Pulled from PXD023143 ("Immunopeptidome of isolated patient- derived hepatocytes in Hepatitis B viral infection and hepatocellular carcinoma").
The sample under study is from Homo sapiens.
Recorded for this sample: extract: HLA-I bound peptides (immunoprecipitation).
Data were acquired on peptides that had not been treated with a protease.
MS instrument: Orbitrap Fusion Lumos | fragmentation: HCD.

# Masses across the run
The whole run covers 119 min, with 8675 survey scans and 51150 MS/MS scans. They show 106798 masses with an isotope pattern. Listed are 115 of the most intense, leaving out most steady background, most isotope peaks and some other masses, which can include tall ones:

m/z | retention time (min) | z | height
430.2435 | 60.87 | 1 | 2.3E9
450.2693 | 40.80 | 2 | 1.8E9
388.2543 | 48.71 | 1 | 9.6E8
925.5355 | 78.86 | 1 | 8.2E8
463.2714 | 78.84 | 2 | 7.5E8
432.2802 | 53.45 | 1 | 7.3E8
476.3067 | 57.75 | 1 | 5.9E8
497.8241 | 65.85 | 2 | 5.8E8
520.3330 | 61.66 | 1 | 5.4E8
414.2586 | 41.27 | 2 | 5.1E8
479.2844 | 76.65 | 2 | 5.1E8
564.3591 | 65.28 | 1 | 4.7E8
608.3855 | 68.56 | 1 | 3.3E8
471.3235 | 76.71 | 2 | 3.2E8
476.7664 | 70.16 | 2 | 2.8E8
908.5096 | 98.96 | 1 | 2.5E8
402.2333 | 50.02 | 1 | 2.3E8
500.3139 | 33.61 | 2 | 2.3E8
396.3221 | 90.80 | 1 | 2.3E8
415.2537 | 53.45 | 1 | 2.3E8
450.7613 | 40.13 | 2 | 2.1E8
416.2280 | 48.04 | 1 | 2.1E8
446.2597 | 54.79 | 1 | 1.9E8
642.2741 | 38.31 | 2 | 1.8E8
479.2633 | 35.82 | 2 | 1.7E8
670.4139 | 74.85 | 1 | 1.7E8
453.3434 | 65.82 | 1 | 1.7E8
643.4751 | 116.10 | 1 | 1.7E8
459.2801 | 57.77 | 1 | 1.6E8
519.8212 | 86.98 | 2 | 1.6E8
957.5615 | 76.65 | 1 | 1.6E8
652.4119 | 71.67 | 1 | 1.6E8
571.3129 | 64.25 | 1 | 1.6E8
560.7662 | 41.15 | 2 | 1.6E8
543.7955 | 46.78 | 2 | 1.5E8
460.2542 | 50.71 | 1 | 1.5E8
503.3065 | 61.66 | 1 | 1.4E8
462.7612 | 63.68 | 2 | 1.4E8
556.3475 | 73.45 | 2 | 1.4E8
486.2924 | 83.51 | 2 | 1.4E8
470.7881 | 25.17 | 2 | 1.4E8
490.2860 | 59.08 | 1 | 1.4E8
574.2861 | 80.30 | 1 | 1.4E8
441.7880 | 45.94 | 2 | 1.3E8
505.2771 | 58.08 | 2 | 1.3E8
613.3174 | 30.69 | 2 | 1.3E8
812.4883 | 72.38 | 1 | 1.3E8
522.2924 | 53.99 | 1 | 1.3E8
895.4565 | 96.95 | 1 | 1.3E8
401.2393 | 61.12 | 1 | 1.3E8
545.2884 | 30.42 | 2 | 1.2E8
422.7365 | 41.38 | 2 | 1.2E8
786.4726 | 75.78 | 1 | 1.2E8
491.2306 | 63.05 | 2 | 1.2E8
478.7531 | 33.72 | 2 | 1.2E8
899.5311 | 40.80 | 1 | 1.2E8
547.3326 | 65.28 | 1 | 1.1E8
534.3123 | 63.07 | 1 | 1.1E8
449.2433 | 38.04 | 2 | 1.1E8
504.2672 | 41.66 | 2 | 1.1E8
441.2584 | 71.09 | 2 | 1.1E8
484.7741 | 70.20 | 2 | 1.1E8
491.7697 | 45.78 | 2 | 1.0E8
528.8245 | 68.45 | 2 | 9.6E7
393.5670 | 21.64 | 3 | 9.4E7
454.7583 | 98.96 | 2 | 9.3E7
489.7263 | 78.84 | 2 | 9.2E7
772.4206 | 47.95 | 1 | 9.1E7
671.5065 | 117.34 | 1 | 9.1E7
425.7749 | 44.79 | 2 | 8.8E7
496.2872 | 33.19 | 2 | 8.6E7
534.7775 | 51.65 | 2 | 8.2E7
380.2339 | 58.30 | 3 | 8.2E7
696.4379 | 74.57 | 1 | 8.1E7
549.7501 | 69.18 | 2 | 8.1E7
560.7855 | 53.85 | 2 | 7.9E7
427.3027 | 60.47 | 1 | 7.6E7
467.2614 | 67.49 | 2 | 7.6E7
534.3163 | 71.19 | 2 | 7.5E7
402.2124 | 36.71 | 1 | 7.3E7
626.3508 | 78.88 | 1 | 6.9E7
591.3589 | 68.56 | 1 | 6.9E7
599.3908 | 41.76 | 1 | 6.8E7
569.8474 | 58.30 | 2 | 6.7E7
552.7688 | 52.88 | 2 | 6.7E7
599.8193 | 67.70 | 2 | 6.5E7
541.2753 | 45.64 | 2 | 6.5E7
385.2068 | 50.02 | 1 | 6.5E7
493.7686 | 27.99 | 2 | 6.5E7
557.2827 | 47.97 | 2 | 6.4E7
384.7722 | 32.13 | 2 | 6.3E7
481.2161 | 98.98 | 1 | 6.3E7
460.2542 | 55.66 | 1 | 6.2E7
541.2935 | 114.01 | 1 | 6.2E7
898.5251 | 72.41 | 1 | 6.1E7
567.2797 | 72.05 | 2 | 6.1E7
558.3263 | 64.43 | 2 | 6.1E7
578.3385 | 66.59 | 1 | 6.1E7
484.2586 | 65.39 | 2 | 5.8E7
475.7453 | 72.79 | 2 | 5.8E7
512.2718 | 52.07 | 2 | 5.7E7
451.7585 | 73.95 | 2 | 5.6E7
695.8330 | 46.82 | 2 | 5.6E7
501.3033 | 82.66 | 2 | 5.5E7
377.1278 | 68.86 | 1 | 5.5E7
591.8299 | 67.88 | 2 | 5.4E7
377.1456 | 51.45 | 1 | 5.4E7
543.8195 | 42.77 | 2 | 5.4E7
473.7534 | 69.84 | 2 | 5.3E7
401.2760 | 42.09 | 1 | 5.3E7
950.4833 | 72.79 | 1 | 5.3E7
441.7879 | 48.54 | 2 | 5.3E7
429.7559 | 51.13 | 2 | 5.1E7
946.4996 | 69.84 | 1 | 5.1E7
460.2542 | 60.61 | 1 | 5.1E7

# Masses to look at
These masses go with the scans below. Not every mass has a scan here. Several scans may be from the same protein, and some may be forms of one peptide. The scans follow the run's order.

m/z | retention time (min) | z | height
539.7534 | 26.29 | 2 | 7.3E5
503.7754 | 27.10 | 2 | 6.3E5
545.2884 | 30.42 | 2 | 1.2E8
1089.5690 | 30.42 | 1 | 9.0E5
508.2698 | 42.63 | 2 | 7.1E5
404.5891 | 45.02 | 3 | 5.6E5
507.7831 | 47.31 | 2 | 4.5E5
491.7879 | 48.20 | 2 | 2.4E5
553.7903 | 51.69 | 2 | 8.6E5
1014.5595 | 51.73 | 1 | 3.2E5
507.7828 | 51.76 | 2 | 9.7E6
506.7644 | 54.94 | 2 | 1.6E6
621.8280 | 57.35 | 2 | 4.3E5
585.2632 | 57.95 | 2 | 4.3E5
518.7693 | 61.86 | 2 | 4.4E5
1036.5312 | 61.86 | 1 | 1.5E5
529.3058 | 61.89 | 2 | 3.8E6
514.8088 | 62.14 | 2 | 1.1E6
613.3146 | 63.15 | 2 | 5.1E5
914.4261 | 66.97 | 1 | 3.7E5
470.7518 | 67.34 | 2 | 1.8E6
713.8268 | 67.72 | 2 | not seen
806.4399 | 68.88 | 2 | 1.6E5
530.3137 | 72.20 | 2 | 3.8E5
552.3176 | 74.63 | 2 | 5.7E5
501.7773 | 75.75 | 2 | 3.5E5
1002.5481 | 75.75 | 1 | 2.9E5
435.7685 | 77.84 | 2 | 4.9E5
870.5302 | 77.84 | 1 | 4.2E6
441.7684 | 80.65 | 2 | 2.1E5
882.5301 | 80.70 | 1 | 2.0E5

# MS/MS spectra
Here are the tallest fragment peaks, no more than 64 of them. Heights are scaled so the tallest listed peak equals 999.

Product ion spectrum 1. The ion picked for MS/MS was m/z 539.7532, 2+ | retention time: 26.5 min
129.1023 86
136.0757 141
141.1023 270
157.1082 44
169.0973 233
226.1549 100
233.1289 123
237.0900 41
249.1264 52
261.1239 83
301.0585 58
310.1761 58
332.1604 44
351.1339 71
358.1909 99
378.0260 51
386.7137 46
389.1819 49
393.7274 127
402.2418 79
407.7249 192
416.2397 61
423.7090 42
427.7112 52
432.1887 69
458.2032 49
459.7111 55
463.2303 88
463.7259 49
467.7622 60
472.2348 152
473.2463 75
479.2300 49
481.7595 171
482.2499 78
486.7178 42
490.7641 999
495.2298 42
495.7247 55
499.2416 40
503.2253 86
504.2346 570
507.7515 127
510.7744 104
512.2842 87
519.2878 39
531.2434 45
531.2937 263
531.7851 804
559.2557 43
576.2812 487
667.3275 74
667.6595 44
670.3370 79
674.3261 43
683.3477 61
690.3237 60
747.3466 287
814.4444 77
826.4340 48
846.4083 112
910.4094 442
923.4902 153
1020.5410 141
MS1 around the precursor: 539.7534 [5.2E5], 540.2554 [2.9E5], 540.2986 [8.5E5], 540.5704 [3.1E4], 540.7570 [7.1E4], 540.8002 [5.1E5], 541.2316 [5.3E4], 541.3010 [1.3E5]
Rank 1: APYGNPKNM[Oxidation]A - confident, 99%
Ions assigned:
136.0757: imm(Y)
141.1023: a2
169.0973: b2
237.0900: y2
332.1604: b3
351.1339: y3
389.1819: b4
432.1887: int PYGN
472.2348: y9-CH4SO++
479.2300: y4
486.7178: b9-NH3++
495.2298: b9++
495.7247: y9-NH3++
503.2253: b5
504.2346: y9++
507.7515: parent-CH4SO++
512.2842: y5-CH4SO
531.2434: parent-NH3++
559.2557: y5-NH3
576.2812: y5
683.3477: y7-CH4SO
690.3237: y6
747.3466: y7
846.4083: y8-CH4SO
910.4094: y8

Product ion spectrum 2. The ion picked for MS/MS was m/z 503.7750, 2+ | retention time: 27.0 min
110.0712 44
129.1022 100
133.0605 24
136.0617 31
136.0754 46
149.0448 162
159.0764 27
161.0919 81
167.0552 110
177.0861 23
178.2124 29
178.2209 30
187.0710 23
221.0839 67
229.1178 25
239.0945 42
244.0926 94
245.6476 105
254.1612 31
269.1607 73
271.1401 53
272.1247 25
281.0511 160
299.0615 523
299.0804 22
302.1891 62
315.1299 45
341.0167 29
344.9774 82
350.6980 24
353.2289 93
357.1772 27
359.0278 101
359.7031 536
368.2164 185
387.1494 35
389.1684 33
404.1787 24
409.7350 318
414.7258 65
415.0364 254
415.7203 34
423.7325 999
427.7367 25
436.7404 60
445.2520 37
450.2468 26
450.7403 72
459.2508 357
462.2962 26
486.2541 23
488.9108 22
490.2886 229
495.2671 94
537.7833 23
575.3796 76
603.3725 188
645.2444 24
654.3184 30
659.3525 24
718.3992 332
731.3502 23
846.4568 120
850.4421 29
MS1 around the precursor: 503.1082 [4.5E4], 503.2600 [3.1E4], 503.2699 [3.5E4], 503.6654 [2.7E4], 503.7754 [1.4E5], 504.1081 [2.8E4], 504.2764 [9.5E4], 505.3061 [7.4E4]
Rank 1: RPVHLDQAA - confident, 99%
Ions assigned:
110.0712: imm(H)
161.0919: y2
229.1178: int LD
244.0926: int DQ
245.6476: b4++
254.1612: b2
271.1401: y3-H2O
272.1247: y3-NH3
302.1891: b5++
315.1299: int DQA
350.6980: b6-H2O++
353.2289: b3
357.1772: int LDQ
359.7031: b6++
387.1494: y4-NH3
404.1787: y4
414.7258: b7-H2O++
423.7325: b7++
450.2468: b8-H2O++
450.7403: b8-NH3++
459.2508: b8++
462.2962: a4
490.2886: b4
575.3796: a5
603.3725: b5
654.3184: y6
718.3992: b6
846.4568: b7
850.4421: y8

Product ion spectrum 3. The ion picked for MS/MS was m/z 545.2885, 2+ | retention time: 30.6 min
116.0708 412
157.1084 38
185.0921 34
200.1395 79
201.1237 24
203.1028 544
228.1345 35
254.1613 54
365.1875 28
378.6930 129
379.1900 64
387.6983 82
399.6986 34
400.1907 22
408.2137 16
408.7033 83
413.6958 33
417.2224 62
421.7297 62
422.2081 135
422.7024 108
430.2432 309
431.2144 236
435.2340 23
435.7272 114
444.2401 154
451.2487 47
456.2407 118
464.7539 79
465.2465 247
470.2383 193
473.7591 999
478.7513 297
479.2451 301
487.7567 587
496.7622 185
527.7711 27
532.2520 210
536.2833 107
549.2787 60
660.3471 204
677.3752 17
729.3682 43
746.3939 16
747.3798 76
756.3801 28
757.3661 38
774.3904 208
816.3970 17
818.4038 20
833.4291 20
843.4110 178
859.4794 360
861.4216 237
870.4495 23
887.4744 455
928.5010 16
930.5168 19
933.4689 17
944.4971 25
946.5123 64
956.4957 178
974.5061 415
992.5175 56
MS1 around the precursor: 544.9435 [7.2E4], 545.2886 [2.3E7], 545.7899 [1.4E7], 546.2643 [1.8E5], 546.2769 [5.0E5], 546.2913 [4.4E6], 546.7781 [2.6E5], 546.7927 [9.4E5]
Rank 1: RPYDKNISP - confident, 99%
Ions assigned:
116.0708: y1
185.0921: y2-H2O
200.1395: int NI-CO
201.1237: int IS
203.1028: y2
228.1345: int NI
254.1613: b2
378.6930: b6-H2O++
387.6983: b6++
417.2224: b3
435.2340: b7-H2O++
435.7272: b7-NH3++
444.2401: b7++
478.7513: b8-H2O++
479.2451: b8-NH3++
487.7567: b8++
532.2520: b4
536.2833: parent-H2O++
660.3471: b5
746.3939: a6
756.3801: b6-H2O
757.3661: b6-NH3
774.3904: b6
818.4038: y7-H2O
859.4794: a7
870.4495: b7-NH3
887.4744: b7
933.4689: y8
946.5123: a8
956.4957: b8-H2O
974.5061: b8

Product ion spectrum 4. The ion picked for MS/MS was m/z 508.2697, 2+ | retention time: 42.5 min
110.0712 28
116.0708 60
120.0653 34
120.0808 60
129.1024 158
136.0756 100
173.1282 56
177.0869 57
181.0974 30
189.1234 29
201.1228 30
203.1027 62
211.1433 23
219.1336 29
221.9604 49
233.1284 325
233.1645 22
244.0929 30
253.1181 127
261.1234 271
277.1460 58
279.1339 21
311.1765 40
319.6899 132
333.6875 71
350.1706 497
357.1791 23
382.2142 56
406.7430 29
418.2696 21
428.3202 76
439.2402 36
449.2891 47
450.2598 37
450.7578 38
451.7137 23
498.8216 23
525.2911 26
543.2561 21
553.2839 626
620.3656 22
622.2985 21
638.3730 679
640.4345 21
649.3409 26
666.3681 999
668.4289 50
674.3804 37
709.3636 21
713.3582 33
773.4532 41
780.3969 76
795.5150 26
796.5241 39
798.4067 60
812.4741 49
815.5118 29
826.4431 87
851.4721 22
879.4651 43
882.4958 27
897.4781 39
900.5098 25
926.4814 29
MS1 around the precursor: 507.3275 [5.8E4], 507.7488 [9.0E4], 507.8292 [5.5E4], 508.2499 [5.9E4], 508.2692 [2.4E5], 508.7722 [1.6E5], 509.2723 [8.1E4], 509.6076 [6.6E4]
Rank 1: RPANNIPYA - confident, 99%
Ions assigned:
136.0756: imm(Y)
211.1433: int IP
233.1284: int PY-CO
253.1181: y2
261.1234: int PY
277.1460: b5++
333.6875: b6++
350.1706: y3
382.2142: b7++
439.2402: b4
525.2911: a5
553.2839: b5
638.3730: a6
649.3409: b6-NH3
666.3681: b6
926.4814: b8

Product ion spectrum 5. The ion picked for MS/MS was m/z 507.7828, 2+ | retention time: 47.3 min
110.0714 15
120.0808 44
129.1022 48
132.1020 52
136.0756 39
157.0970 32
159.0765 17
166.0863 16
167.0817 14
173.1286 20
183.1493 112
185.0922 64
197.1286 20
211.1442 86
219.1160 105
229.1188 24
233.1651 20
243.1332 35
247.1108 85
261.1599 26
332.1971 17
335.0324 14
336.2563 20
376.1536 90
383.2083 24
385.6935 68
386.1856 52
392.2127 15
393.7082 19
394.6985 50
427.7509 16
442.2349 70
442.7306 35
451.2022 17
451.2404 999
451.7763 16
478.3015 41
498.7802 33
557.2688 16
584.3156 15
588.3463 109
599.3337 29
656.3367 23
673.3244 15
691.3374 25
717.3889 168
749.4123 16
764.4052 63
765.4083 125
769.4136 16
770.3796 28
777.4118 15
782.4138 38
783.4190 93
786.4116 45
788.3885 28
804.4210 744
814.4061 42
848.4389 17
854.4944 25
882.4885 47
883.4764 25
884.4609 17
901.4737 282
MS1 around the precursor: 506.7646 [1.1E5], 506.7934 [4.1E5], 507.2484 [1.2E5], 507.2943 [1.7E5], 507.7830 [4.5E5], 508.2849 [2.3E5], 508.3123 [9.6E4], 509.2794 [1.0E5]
Rank 1: LPSESRVNI - confident, 99%
Ions assigned:
132.1020: y1
157.0970: int PS-CO
167.0817: int PS-H2O
183.1493: a2
185.0922: int PS
211.1442: b2
229.1188: y2-NH3
393.7082: y7-H2O++
442.2349: b8++
442.7306: y8-NH3++
451.2404: y8++
498.7802: parent-H2O++
557.2688: int PSESR
588.3463: y5
656.3367: int PSESRV
717.3889: y6
769.4136: b7
786.4116: y7-H2O
804.4210: y7
901.4737: y8

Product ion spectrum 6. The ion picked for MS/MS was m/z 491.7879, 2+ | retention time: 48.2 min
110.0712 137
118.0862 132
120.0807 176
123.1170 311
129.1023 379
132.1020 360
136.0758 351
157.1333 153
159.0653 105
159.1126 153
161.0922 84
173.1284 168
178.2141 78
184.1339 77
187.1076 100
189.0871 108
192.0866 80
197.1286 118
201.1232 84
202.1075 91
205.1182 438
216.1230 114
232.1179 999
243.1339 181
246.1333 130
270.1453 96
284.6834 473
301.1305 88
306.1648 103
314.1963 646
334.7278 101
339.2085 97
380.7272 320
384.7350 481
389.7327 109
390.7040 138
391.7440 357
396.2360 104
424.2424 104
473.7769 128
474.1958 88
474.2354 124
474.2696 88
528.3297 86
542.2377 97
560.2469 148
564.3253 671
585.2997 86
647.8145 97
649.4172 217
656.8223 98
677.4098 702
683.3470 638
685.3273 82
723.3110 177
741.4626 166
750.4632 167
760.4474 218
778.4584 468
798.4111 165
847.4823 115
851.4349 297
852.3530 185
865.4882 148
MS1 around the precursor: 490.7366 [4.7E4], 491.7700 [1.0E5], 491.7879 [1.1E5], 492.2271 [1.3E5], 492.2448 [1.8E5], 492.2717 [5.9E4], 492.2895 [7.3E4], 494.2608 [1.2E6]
Rank 1: RPAAPALTSV - fairly confident, 95%
Ions assigned:
118.0862: y1
187.1076: y2-H2O
205.1182: y2
306.1648: y3
339.2085: b7++
380.7272: b8-H2O++
389.7327: b8++
396.2360: b4
424.2424: b9-H2O++
564.3253: b6
649.4172: a7
677.4098: b7
750.4632: a8
760.4474: b8-H2O
778.4584: b8
847.4823: b9-H2O
865.4882: b9

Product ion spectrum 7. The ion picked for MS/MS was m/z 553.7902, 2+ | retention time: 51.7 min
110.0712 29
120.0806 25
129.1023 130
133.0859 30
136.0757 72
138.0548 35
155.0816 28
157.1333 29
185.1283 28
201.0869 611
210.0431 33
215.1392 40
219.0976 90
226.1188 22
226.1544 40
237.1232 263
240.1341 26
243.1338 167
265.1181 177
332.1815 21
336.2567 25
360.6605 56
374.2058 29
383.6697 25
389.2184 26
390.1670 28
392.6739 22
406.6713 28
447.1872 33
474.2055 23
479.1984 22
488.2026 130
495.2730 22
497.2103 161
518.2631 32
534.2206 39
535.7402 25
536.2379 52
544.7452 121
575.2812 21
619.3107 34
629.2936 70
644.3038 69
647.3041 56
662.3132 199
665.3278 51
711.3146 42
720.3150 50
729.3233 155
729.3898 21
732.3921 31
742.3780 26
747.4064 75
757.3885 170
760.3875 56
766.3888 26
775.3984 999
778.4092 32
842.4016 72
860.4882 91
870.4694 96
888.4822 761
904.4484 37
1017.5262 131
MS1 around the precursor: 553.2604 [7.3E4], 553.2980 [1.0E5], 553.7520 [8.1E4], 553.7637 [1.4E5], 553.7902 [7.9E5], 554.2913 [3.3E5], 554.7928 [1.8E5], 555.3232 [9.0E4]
Rank 1: KPYEGSILEA - confident, 99%
Ions assigned:
136.0757: imm(Y)
201.0869: y2-H2O
215.1392: int LE-CO
219.0976: y2
226.1544: b2
243.1338: int LE
332.1815: y3
389.2184: b3
390.1670: int PYE
447.1872: int PYEG
518.2631: b4
534.2206: int PYEGS
575.2812: b5
644.3038: b6-H2O
647.3041: int PYEGSI
662.3132: b6
747.4064: a7
757.3885: b7-H2O
775.3984: b7
860.4882: a8
870.4694: b8-H2O
888.4822: b8
1017.5262: b9

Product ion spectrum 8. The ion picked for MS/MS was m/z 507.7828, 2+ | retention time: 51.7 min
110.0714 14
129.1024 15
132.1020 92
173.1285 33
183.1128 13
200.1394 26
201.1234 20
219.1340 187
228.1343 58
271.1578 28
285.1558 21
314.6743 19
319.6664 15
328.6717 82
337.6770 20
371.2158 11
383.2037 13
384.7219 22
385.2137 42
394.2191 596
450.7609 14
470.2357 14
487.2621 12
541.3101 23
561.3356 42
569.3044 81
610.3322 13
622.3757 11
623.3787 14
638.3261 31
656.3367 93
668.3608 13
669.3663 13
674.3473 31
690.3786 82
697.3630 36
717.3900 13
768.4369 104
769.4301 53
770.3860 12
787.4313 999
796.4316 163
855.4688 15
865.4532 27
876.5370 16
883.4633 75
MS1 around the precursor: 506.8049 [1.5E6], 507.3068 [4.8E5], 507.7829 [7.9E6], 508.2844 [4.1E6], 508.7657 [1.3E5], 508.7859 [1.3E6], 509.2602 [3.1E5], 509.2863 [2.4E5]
Rank 1: GGLPERSVSL - confident, 99%
Ions assigned:
132.1020: y1
200.1394: a3
201.1234: y2-H2O
219.1340: y2
228.1343: b3
383.2037: int PER
385.2137: y7-H2O++
394.2191: y7++
450.7609: y8++
470.2357: int PERS
561.3356: y5
569.3044: int PERSV
610.3322: b6
656.3367: int PERSVS
669.3663: a7
690.3786: y6
697.3630: b7
768.4369: a8
787.4313: y7
796.4316: b8
855.4688: a9
865.4532: b9-H2O
883.4633: b9

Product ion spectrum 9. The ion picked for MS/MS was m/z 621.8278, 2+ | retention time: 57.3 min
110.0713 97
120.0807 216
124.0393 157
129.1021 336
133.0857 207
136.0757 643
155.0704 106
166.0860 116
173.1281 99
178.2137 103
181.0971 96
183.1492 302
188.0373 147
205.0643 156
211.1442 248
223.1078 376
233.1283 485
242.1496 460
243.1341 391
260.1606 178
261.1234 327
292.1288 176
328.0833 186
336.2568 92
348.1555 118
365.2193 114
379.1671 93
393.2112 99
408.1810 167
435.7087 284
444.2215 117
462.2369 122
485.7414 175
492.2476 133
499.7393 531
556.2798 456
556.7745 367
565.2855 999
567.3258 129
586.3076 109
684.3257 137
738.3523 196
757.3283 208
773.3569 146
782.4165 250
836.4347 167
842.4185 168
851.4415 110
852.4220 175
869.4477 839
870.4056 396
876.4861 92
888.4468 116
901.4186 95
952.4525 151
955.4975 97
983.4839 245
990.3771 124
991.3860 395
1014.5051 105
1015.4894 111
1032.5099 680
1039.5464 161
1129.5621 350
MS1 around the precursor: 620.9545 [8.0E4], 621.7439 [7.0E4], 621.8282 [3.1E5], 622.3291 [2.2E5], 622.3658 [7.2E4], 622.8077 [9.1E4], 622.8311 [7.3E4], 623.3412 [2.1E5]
Rank 1: IPYSSQGHLQI - confident, 99%
Ions assigned:
110.0713: imm(H)
136.0757: imm(Y)
183.1492: a2
211.1442: b2
233.1283: int PY-CO
242.1496: y2-H2O
243.1341: y2-NH3
260.1606: y2
261.1234: int PY
348.1555: int PYS
435.7087: b8++
492.2476: b9++
556.2798: b10++
556.7745: y10-NH3++
565.2855: y10++
567.3258: y5
782.4165: y7
842.4185: a8
851.4415: y8-H2O
852.4220: y8-NH3
869.4477: y8
870.4056: b8
1014.5051: y9-H2O
1015.4894: y9-NH3
1032.5099: y9
1129.5621: y10

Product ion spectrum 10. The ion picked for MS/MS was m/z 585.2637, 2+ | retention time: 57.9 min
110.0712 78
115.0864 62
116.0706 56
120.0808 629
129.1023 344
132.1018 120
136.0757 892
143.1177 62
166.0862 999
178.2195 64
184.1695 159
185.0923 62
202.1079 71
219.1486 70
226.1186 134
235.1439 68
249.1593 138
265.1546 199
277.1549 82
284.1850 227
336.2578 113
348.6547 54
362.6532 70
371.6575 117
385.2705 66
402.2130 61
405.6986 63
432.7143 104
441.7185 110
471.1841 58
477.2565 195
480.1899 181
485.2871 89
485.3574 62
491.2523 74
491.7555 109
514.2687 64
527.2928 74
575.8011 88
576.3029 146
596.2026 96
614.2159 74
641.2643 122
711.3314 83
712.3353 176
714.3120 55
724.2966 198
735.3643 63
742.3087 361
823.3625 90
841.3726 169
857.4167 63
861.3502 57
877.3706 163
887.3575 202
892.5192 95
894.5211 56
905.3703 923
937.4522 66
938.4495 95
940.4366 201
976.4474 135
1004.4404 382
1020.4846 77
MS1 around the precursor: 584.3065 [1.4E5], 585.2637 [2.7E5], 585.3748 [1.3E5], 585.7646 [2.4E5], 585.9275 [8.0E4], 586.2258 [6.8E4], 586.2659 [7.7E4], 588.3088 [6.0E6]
Rank 1: KYSM[Oxidation]DTYVF - confident, 98%
Ions assigned:
120.0808: imm(F)
136.0757: imm(Y)
166.0862: y1
265.1546: y2
362.6532: b6-H2O++
371.6575: b6++
641.2643: b5
714.3120: a6
724.2966: b6-H2O
742.3087: b6
841.3726: b7-CH4SO
877.3706: a7
887.3575: b7-H2O
905.3703: b7
940.4366: b8-CH4SO
976.4474: a8
1004.4404: b8

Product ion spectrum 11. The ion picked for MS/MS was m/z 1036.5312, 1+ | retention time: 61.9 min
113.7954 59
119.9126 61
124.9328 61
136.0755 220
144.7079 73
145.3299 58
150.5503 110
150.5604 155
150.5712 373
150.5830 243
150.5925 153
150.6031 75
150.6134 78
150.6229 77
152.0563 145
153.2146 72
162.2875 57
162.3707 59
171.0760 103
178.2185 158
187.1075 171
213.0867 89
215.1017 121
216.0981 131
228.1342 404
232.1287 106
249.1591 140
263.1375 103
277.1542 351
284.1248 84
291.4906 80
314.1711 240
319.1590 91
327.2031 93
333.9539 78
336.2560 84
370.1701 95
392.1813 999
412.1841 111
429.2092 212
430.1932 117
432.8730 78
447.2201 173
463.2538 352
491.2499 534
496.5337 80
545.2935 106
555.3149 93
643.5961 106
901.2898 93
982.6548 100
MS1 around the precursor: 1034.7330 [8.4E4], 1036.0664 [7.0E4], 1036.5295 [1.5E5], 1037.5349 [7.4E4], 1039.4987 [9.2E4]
Rank 1: YLDVVQSNV - confident, 99%
Ions assigned:
136.0755: imm(Y)
232.1287: y2
249.1591: a2
277.1542: b2
314.1711: int DVV
319.1590: y3
327.2031: int VVQ
392.1813: b3
429.2092: y4-H2O
430.1932: y4-NH3
447.2201: y4
463.2538: a4
491.2499: b4

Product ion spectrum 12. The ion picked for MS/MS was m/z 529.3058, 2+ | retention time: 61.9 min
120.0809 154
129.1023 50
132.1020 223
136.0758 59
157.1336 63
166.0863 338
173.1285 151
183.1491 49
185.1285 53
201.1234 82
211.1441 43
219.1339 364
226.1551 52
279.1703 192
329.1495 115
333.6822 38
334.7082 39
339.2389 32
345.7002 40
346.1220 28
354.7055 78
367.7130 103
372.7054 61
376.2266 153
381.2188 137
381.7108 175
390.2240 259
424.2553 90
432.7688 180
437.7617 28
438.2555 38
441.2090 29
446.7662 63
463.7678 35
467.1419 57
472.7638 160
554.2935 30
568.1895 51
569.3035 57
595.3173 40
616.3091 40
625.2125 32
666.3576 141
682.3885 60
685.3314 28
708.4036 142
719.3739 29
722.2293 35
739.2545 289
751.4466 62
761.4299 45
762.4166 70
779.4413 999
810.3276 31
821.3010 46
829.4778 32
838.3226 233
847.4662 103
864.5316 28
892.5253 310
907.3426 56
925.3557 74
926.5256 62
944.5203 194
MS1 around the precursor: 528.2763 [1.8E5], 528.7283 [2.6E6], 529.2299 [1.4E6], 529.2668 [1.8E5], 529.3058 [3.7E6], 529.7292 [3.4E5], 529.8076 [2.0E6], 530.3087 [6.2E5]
Rank 1: LPKGPSQALF - confident, 99%
Ions assigned:
120.0809: imm(F)
157.1336: int AL-CO
166.0863: y1
183.1491: a2
185.1285: int AL
211.1441: b2
226.1551: int PK
279.1703: y2
339.2389: b3
345.7002: b7-H2O++
354.7055: b7++
381.2188: b8-H2O++
381.7108: b8-NH3++
390.2240: b8++
437.7617: b9-H2O++
438.2555: b9-NH3++
446.7662: b9++
472.7638: y9++
595.3173: int PKGPSQ
708.4036: b7
719.3739: y7
751.4466: a8
761.4299: b8-H2O
762.4166: b8-NH3
779.4413: b8
847.4662: y8
864.5316: a9
892.5253: b9
944.5203: y9

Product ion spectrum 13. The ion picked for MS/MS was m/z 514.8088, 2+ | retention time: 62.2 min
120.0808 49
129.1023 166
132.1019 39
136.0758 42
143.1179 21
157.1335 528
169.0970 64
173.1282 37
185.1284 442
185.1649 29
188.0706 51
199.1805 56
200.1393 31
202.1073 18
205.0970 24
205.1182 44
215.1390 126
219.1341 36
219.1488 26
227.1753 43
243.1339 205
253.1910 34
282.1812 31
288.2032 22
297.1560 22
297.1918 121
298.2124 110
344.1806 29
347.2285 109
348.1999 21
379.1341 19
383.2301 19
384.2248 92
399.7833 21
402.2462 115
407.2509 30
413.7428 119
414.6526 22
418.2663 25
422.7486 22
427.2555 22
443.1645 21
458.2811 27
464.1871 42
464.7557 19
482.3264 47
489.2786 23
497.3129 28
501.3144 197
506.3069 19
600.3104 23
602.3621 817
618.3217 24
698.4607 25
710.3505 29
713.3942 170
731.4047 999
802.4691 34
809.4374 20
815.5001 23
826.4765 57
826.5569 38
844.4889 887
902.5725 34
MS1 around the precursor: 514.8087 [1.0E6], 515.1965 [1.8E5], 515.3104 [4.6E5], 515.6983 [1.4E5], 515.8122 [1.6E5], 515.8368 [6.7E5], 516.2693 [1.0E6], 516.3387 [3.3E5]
Rank 1: ALLETVNRL - confident, 99%
Ions assigned:
132.1019: y1
157.1335: a2
185.1284: b2
199.1805: int LL-CO
215.1390: int LE-CO
227.1753: int LL
243.1339: int LE
288.2032: y2
298.2124: b3
344.1806: int LET
402.2462: y3
413.7428: y7-H2O++
422.7486: y7++
427.2555: b4
501.3144: y4
602.3621: y5
713.3942: y6-H2O
731.4047: y6
826.4765: y7-H2O
844.4889: y7

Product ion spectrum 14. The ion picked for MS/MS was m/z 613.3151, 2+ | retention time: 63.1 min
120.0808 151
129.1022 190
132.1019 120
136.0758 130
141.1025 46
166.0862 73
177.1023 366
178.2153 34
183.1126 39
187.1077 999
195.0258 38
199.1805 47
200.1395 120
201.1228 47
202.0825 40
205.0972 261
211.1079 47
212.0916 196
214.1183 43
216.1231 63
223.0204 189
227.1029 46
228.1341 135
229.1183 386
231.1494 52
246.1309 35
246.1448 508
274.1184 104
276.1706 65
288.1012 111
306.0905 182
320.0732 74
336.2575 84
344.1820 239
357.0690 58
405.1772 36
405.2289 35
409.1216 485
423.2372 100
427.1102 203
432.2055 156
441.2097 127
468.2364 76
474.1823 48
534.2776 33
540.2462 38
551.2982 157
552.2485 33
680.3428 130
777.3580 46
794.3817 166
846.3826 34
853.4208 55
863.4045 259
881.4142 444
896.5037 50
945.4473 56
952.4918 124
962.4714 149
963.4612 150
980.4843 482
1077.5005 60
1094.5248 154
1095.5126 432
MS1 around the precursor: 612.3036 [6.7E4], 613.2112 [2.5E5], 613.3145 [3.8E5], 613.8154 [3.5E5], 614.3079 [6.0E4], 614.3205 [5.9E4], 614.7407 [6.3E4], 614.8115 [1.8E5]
Rank 1: KFFGAENSVNL - confident, 99%
Ions assigned:
120.0808: imm(F)
132.1019: y1
177.1023: int FG-CO
187.1077: int SV
202.0825: int NS
205.0972: int FG
214.1183: int VN
228.1341: y2-H2O
229.1183: y2-NH3
246.1448: y2
276.1706: b2
405.1772: int FGAE
405.2289: b3-H2O
423.2372: b3
432.2055: b8-H2O++
441.2097: b8++
551.2982: b5
680.3428: b6
777.3580: b7-NH3
794.3817: b7
853.4208: a8
863.4045: b8-H2O
881.4142: b8
952.4918: a9
962.4714: b9-H2O
963.4612: b9-NH3
980.4843: b9
1077.5005: b10-NH3
1094.5248: b10

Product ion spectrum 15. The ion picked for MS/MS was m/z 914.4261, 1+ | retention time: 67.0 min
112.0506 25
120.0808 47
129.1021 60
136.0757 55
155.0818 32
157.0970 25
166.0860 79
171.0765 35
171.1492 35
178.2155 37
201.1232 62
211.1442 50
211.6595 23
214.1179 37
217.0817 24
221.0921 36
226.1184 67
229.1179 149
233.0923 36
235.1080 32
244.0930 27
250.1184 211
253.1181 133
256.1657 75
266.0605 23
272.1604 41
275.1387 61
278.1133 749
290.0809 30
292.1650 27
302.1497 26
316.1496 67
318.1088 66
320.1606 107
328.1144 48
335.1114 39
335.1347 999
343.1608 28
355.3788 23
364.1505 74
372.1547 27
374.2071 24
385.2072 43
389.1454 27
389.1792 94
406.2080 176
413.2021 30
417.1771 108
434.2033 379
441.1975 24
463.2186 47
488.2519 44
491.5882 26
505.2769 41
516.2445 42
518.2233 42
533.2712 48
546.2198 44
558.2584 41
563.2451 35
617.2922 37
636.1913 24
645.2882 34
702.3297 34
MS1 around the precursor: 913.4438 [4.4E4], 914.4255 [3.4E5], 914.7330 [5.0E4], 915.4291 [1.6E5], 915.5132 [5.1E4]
Rank 1: NYGVVESF - confident, 99%
Ions assigned:
120.0808: imm(F)
129.1021: int GV-CO
136.0757: imm(Y)
157.0970: int GV
166.0860: y1
201.1232: int VE-CO
217.0817: int ES
221.0921: int YG
229.1179: int VE
235.1080: y2-H2O
250.1184: a2
253.1181: y2
256.1657: int GVV
278.1133: b2
316.1496: int VES
320.1606: int YGV
335.1347: b3
364.1505: y3-H2O
385.2072: int GVVE
406.2080: a4
417.1771: b4-NH3
434.2033: b4
463.2186: y4-H2O
505.2769: a5
516.2445: b5-NH3
533.2712: b5
645.2882: b6-NH3

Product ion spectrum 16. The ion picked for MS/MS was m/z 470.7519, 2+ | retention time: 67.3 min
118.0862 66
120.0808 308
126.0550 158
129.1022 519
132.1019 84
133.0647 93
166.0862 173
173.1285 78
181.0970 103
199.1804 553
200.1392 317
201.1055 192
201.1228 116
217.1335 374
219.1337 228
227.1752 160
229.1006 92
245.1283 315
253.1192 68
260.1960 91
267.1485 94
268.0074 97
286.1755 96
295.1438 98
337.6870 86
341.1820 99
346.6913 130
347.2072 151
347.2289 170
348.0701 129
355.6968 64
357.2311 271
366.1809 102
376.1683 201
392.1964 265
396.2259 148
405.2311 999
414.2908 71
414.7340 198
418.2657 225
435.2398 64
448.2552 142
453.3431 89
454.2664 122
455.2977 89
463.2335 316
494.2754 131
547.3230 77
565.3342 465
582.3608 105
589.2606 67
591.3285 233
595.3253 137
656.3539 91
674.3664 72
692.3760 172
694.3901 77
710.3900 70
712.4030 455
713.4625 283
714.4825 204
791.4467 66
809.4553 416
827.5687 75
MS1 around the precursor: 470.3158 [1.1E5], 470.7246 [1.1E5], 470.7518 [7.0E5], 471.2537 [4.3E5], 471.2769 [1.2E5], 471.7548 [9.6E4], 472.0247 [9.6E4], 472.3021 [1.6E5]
Rank 1: MPFFAKTV - confident, 99%
Ions assigned:
118.0862: y1
120.0808: imm(F)
201.1055: a2
201.1228: y2-H2O
219.1337: y2
229.1006: b2
347.2072: int FAK
347.2289: y3
366.1809: int FFA
376.1683: b3
392.1964: int PFF
396.2259: y7-H2O++
405.2311: y7++
418.2657: y4
448.2552: int FAKT
463.2335: int PFFA
494.2754: int FFAK
547.3230: y5-H2O
565.3342: y5
591.3285: int PFFAK
692.3760: int PFFAKT
694.3901: y6-H2O
712.4030: y6
791.4467: y7-H2O
809.4553: y7

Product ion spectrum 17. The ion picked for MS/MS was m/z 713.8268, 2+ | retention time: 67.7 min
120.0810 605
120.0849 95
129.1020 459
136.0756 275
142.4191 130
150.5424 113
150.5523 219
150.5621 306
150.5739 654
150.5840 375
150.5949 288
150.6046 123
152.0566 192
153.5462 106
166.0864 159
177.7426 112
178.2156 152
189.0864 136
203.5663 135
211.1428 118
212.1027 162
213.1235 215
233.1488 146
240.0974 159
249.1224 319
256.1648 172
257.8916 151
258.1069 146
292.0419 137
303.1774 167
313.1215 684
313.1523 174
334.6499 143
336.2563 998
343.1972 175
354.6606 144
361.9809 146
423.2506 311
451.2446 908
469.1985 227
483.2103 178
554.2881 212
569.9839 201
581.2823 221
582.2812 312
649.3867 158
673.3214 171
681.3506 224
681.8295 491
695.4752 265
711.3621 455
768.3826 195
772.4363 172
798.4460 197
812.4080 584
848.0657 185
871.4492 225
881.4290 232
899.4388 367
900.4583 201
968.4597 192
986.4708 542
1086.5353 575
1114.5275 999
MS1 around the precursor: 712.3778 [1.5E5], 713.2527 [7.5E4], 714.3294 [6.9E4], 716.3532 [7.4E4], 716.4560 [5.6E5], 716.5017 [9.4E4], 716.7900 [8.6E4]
Rank 1: RFFPYTSSQM[Oxidation]F - confident, 99%
Ions assigned:
120.0810: imm(F)
136.0756: imm(Y)
166.0864: y1
249.1224: y2-CH4SO
313.1215: y2
423.2506: a3
451.2446: b3
681.8295: parent-CH4SO++
711.3621: b5
812.4080: b6
871.4492: a7
881.4290: b7-H2O
899.4388: b7
968.4597: b8-H2O
986.4708: b8
1086.5353: a9
1114.5275: b9

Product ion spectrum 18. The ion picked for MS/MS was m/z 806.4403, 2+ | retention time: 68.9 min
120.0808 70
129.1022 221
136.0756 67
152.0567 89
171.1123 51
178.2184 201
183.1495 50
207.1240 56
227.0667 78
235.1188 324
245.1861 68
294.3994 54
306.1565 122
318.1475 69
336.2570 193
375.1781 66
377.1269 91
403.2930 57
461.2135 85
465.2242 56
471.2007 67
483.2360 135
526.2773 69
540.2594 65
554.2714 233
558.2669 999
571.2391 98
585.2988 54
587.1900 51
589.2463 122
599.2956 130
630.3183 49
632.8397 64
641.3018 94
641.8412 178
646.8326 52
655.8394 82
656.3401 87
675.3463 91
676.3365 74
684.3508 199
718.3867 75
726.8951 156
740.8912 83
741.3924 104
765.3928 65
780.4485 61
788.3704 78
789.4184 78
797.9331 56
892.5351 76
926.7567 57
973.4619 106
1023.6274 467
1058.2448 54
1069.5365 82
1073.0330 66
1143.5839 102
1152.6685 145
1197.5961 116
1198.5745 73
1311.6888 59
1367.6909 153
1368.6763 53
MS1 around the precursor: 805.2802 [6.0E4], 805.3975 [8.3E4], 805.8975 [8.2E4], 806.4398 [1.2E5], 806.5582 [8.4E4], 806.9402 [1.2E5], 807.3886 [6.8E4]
Rank 1: [Acetyl]-SDSKEPRVQQLGLL - confident, 99%
Ions assigned:
227.0667: b2-H2O
245.1861: y2
571.2391: b5-H2O
589.2463: b5
599.2956: b10++
646.8326: b11-H2O++
655.8394: b11++
656.3401: b11++ isotope
675.3463: b12-H2O++
684.3508: b12++
740.8912: b13++
741.3924: b13++ isotope
797.9331: parent-NH3++
1023.6274: y9
1069.5365: b9
1152.6685: y10
1197.5961: b10
1367.6909: b12

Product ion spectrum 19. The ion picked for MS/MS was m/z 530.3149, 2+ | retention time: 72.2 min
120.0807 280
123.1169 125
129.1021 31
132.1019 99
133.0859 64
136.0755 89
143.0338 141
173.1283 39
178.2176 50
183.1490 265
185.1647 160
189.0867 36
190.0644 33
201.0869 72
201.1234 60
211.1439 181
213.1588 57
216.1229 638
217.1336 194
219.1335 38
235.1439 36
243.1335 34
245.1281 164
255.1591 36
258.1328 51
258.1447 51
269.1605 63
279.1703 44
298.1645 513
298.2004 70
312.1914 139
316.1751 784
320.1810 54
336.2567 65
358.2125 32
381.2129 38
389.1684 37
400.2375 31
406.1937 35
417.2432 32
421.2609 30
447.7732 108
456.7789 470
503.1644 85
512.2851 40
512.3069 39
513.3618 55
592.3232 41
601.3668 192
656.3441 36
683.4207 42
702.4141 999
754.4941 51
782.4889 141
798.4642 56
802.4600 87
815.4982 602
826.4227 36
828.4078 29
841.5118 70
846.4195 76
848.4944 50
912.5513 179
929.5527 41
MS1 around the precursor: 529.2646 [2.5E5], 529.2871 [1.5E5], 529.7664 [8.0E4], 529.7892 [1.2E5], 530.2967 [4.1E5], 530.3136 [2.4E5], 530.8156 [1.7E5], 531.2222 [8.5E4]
Rank 1: FPITAIREI - fairly confident, 85%; else FPITALREI - doubtful, 15%
Ions assigned, assuming the first:
120.0807: imm(F)
132.1019: y1
183.1490: int PI-CO
211.1439: int PI
217.1336: a2
243.1335: y2-H2O
245.1281: b2
312.1914: int PIT
358.2125: b3
417.2432: y3
447.7732: y8-H2O++
456.7789: y8++
512.2851: b5-H2O
601.3668: y5
702.4141: y6
798.4642: y7-NH3
815.4982: y7
912.5513: y8

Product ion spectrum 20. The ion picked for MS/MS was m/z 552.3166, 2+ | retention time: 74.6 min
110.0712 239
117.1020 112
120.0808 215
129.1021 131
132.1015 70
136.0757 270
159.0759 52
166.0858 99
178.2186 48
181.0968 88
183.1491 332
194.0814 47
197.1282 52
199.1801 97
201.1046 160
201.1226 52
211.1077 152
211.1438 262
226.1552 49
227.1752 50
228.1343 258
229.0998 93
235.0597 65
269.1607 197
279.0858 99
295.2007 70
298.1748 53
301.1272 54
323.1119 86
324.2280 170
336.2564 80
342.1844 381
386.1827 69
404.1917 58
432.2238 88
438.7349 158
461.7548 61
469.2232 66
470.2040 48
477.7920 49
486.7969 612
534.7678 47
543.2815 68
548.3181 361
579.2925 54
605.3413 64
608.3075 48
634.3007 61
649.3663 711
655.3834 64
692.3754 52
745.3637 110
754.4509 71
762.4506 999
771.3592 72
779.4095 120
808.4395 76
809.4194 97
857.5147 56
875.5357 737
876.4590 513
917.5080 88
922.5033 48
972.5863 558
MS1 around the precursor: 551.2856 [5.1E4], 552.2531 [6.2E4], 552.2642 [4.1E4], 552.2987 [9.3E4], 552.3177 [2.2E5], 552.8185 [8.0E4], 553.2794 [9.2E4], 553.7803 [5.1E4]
Rank 1: MPLLTPRYI - confident, 99%
Ions assigned:
132.1015: y1
136.0757: imm(Y)
183.1491: int PL-CO
199.1801: int LL-CO
201.1046: a2
211.1438: int PL
227.1752: int LL
229.0998: b2
324.2280: int PLL
342.1844: b3
477.7920: y8-H2O++
486.7969: y8++
548.3181: y4
649.3663: y5
762.4506: y6
875.5357: y7
972.5863: y8

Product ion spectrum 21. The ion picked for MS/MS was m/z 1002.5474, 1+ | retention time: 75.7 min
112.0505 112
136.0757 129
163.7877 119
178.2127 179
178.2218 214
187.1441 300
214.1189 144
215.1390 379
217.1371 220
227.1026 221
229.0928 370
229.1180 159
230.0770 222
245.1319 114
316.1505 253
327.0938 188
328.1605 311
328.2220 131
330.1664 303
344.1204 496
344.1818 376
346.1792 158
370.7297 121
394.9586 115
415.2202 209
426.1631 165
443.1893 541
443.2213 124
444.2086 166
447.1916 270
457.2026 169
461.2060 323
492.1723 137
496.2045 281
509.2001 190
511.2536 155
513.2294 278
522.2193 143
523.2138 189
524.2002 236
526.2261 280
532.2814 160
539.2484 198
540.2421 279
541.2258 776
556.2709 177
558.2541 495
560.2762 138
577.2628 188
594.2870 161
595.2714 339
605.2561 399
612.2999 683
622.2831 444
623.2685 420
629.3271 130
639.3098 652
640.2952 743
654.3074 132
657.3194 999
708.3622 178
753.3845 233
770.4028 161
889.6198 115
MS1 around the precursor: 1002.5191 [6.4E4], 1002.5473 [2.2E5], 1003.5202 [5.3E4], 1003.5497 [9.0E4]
Rank 1: TLDNNVLTL - confident, 98%
Ions assigned:
187.1441: a2
215.1390: b2
328.1605: int NNV
328.2220: y3-H2O
330.1664: b3
344.1204: int DNN
443.1893: int DNNV
444.2086: b4
457.2026: int LDNN
540.2421: b5-H2O
541.2258: b5-NH3
558.2541: b5
629.3271: a6
639.3098: b6-H2O
640.2952: b6-NH3
657.3194: b6
753.3845: b7-NH3
770.4028: b7

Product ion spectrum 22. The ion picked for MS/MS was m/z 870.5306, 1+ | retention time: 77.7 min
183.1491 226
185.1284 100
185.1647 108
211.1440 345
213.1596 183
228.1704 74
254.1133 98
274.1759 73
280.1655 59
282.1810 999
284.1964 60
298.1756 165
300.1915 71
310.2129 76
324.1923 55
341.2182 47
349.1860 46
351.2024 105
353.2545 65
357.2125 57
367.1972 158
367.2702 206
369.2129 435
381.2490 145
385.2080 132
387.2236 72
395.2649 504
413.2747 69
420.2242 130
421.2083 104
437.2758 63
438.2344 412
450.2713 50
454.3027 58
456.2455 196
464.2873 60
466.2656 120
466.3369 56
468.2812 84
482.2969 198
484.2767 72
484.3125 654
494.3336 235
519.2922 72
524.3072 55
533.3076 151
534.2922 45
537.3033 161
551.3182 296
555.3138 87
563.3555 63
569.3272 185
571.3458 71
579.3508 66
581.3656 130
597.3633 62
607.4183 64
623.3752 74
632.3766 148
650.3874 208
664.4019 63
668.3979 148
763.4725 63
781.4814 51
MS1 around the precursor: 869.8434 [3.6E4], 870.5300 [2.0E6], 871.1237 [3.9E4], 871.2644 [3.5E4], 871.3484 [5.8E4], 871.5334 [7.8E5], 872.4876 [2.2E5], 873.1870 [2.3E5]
Rank 1: VLSSPLALA - confident, 99%
Ions assigned:
185.1284: y2-H2O
185.1647: a2
213.1596: b2
274.1759: y3
280.1655: int SPL-H2O
282.1810: int PLA
298.1756: int SPL
300.1915: b3
369.2129: b4-H2O
385.2080: int LSSP
387.2236: b4
395.2649: int PLAL
466.2656: b5-H2O
484.2767: b5
484.3125: y5
571.3458: y6
579.3508: b6-H2O
597.3633: b6
650.3874: b7-H2O
668.3979: b7
763.4725: b8-H2O
781.4814: b8

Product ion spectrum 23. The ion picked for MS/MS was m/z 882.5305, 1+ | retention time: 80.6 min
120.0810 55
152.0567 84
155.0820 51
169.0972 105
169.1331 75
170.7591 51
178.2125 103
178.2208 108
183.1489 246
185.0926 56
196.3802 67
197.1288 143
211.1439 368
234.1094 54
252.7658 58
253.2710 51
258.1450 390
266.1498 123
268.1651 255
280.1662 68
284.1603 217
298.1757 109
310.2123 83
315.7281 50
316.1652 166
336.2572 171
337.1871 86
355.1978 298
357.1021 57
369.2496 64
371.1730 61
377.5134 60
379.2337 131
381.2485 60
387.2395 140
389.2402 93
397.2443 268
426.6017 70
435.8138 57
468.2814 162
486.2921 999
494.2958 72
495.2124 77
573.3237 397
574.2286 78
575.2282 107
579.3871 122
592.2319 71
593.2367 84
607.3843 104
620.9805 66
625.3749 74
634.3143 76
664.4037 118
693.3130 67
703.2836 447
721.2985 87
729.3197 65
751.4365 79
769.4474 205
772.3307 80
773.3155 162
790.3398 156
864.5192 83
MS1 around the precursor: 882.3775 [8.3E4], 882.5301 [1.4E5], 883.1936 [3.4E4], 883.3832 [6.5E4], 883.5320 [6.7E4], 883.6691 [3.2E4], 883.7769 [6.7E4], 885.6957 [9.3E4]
Rank 1: LPVSPLGSI - confident, 99%
Ions assigned:
183.1489: a2
211.1439: b2
258.1450: y3-H2O
266.1498: int PVS-H2O
268.1651: int PLG
280.1662: int SPL-H2O
284.1603: int PVS
298.1757: int SPL
310.2123: b3
355.1978: int SPLG
369.2496: a4
379.2337: b4-H2O
389.2402: y4
397.2443: b4
468.2814: y5-H2O
486.2921: y5
494.2958: b5
573.3237: y6
579.3871: a6
607.3843: b6
664.4037: b7
751.4365: b8
769.4474: y8
864.5192: parent-H2O

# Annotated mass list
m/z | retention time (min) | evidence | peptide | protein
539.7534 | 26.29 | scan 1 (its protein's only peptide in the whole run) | APYGNPKNM[Oxidation]A | FAM168A (rests on one peptide)
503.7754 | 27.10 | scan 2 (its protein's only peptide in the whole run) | RPVHLDQAA | XRN2 (rests on one peptide)
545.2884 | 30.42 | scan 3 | RPYDKNISP | SCD
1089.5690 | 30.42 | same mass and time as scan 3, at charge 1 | RPYDKNISP | SCD
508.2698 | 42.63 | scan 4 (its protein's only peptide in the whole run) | RPANNIPYA | ALPK3 (rests on one peptide)
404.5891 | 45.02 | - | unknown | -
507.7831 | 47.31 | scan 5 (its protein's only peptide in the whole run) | LPSESRVNI | LRRC40 (rests on one peptide)
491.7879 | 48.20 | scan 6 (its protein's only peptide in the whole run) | RPAAPALTSV | MAPK7 (rests on one peptide)
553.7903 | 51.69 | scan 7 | KPYEGSILEA | GLUD1
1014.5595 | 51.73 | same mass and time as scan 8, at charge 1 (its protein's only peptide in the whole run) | GGLPERSVSL | KHSRP (rests on one peptide)
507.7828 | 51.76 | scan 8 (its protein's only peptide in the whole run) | GGLPERSVSL | KHSRP (rests on one peptide)
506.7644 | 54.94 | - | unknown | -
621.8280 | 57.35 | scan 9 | IPYSSQGHLQI | DNAAF9
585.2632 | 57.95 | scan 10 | KYSM[Oxidation]DTYVF | UEVLD
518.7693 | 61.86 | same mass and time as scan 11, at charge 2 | YLDVVQSNV | UEVLD
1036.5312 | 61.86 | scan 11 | YLDVVQSNV | UEVLD
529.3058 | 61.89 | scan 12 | LPKGPSQALF | LILRB5
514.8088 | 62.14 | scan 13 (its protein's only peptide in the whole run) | ALLETVNRL | GCC2 (rests on one peptide)
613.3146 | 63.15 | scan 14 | KFFGAENSVNL | PHYH
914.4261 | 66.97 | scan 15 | NYGVVESF | HLA-DRB4 (or a close relative)
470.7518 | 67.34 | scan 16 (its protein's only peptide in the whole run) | MPFFAKTV | RTF1 (rests on one peptide)
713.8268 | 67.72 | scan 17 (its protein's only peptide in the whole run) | RFFPYTSSQM[Oxidation]F | PIAS1 (rests on one peptide)
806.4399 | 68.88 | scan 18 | [Acetyl]-SDSKEPRVQQLGLL | CLEC4M
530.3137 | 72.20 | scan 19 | FPITAIREI | CDK12 (or a close relative)
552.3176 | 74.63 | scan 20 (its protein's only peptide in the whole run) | MPLLTPRYI | KLHL12 (rests on one peptide)
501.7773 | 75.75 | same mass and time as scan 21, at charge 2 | TLDNNVLTL | PHYH
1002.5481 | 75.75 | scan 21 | TLDNNVLTL | PHYH
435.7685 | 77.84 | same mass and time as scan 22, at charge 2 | VLSSPLALA | HLA-DRB4 (or a close relative)
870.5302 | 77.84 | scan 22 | VLSSPLALA | HLA-DRB4 (or a close relative)
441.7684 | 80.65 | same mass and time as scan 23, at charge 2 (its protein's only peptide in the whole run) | LPVSPLGSI | CEP63 (rests on one peptide)
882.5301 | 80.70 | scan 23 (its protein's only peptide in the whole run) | LPVSPLGSI | CEP63 (rests on one peptide)

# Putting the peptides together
- Scans 10 and 11: 2 peptides of Ubiquitin-conjugating enzyme E2 variant 3 (UEVLD, Q8IX04). These scans cover residues 36-44 and 262-270 of its 471 residues.
- Scans 14 and 21: 2 peptides of Phytanoyl-CoA dioxygenase, peroxisomal (PHYH, O14832). These scans cover residues 47-55 and 310-320 of its 338 residues.
- Scans 15 and 22: 2 peptides of HLA class II histocompatibility antigen, DR beta 4 chain (HLA-DRB4, P13762). These scans cover residues 21-29 and 111-118 of its 266 residues. Each could also come from a close relative.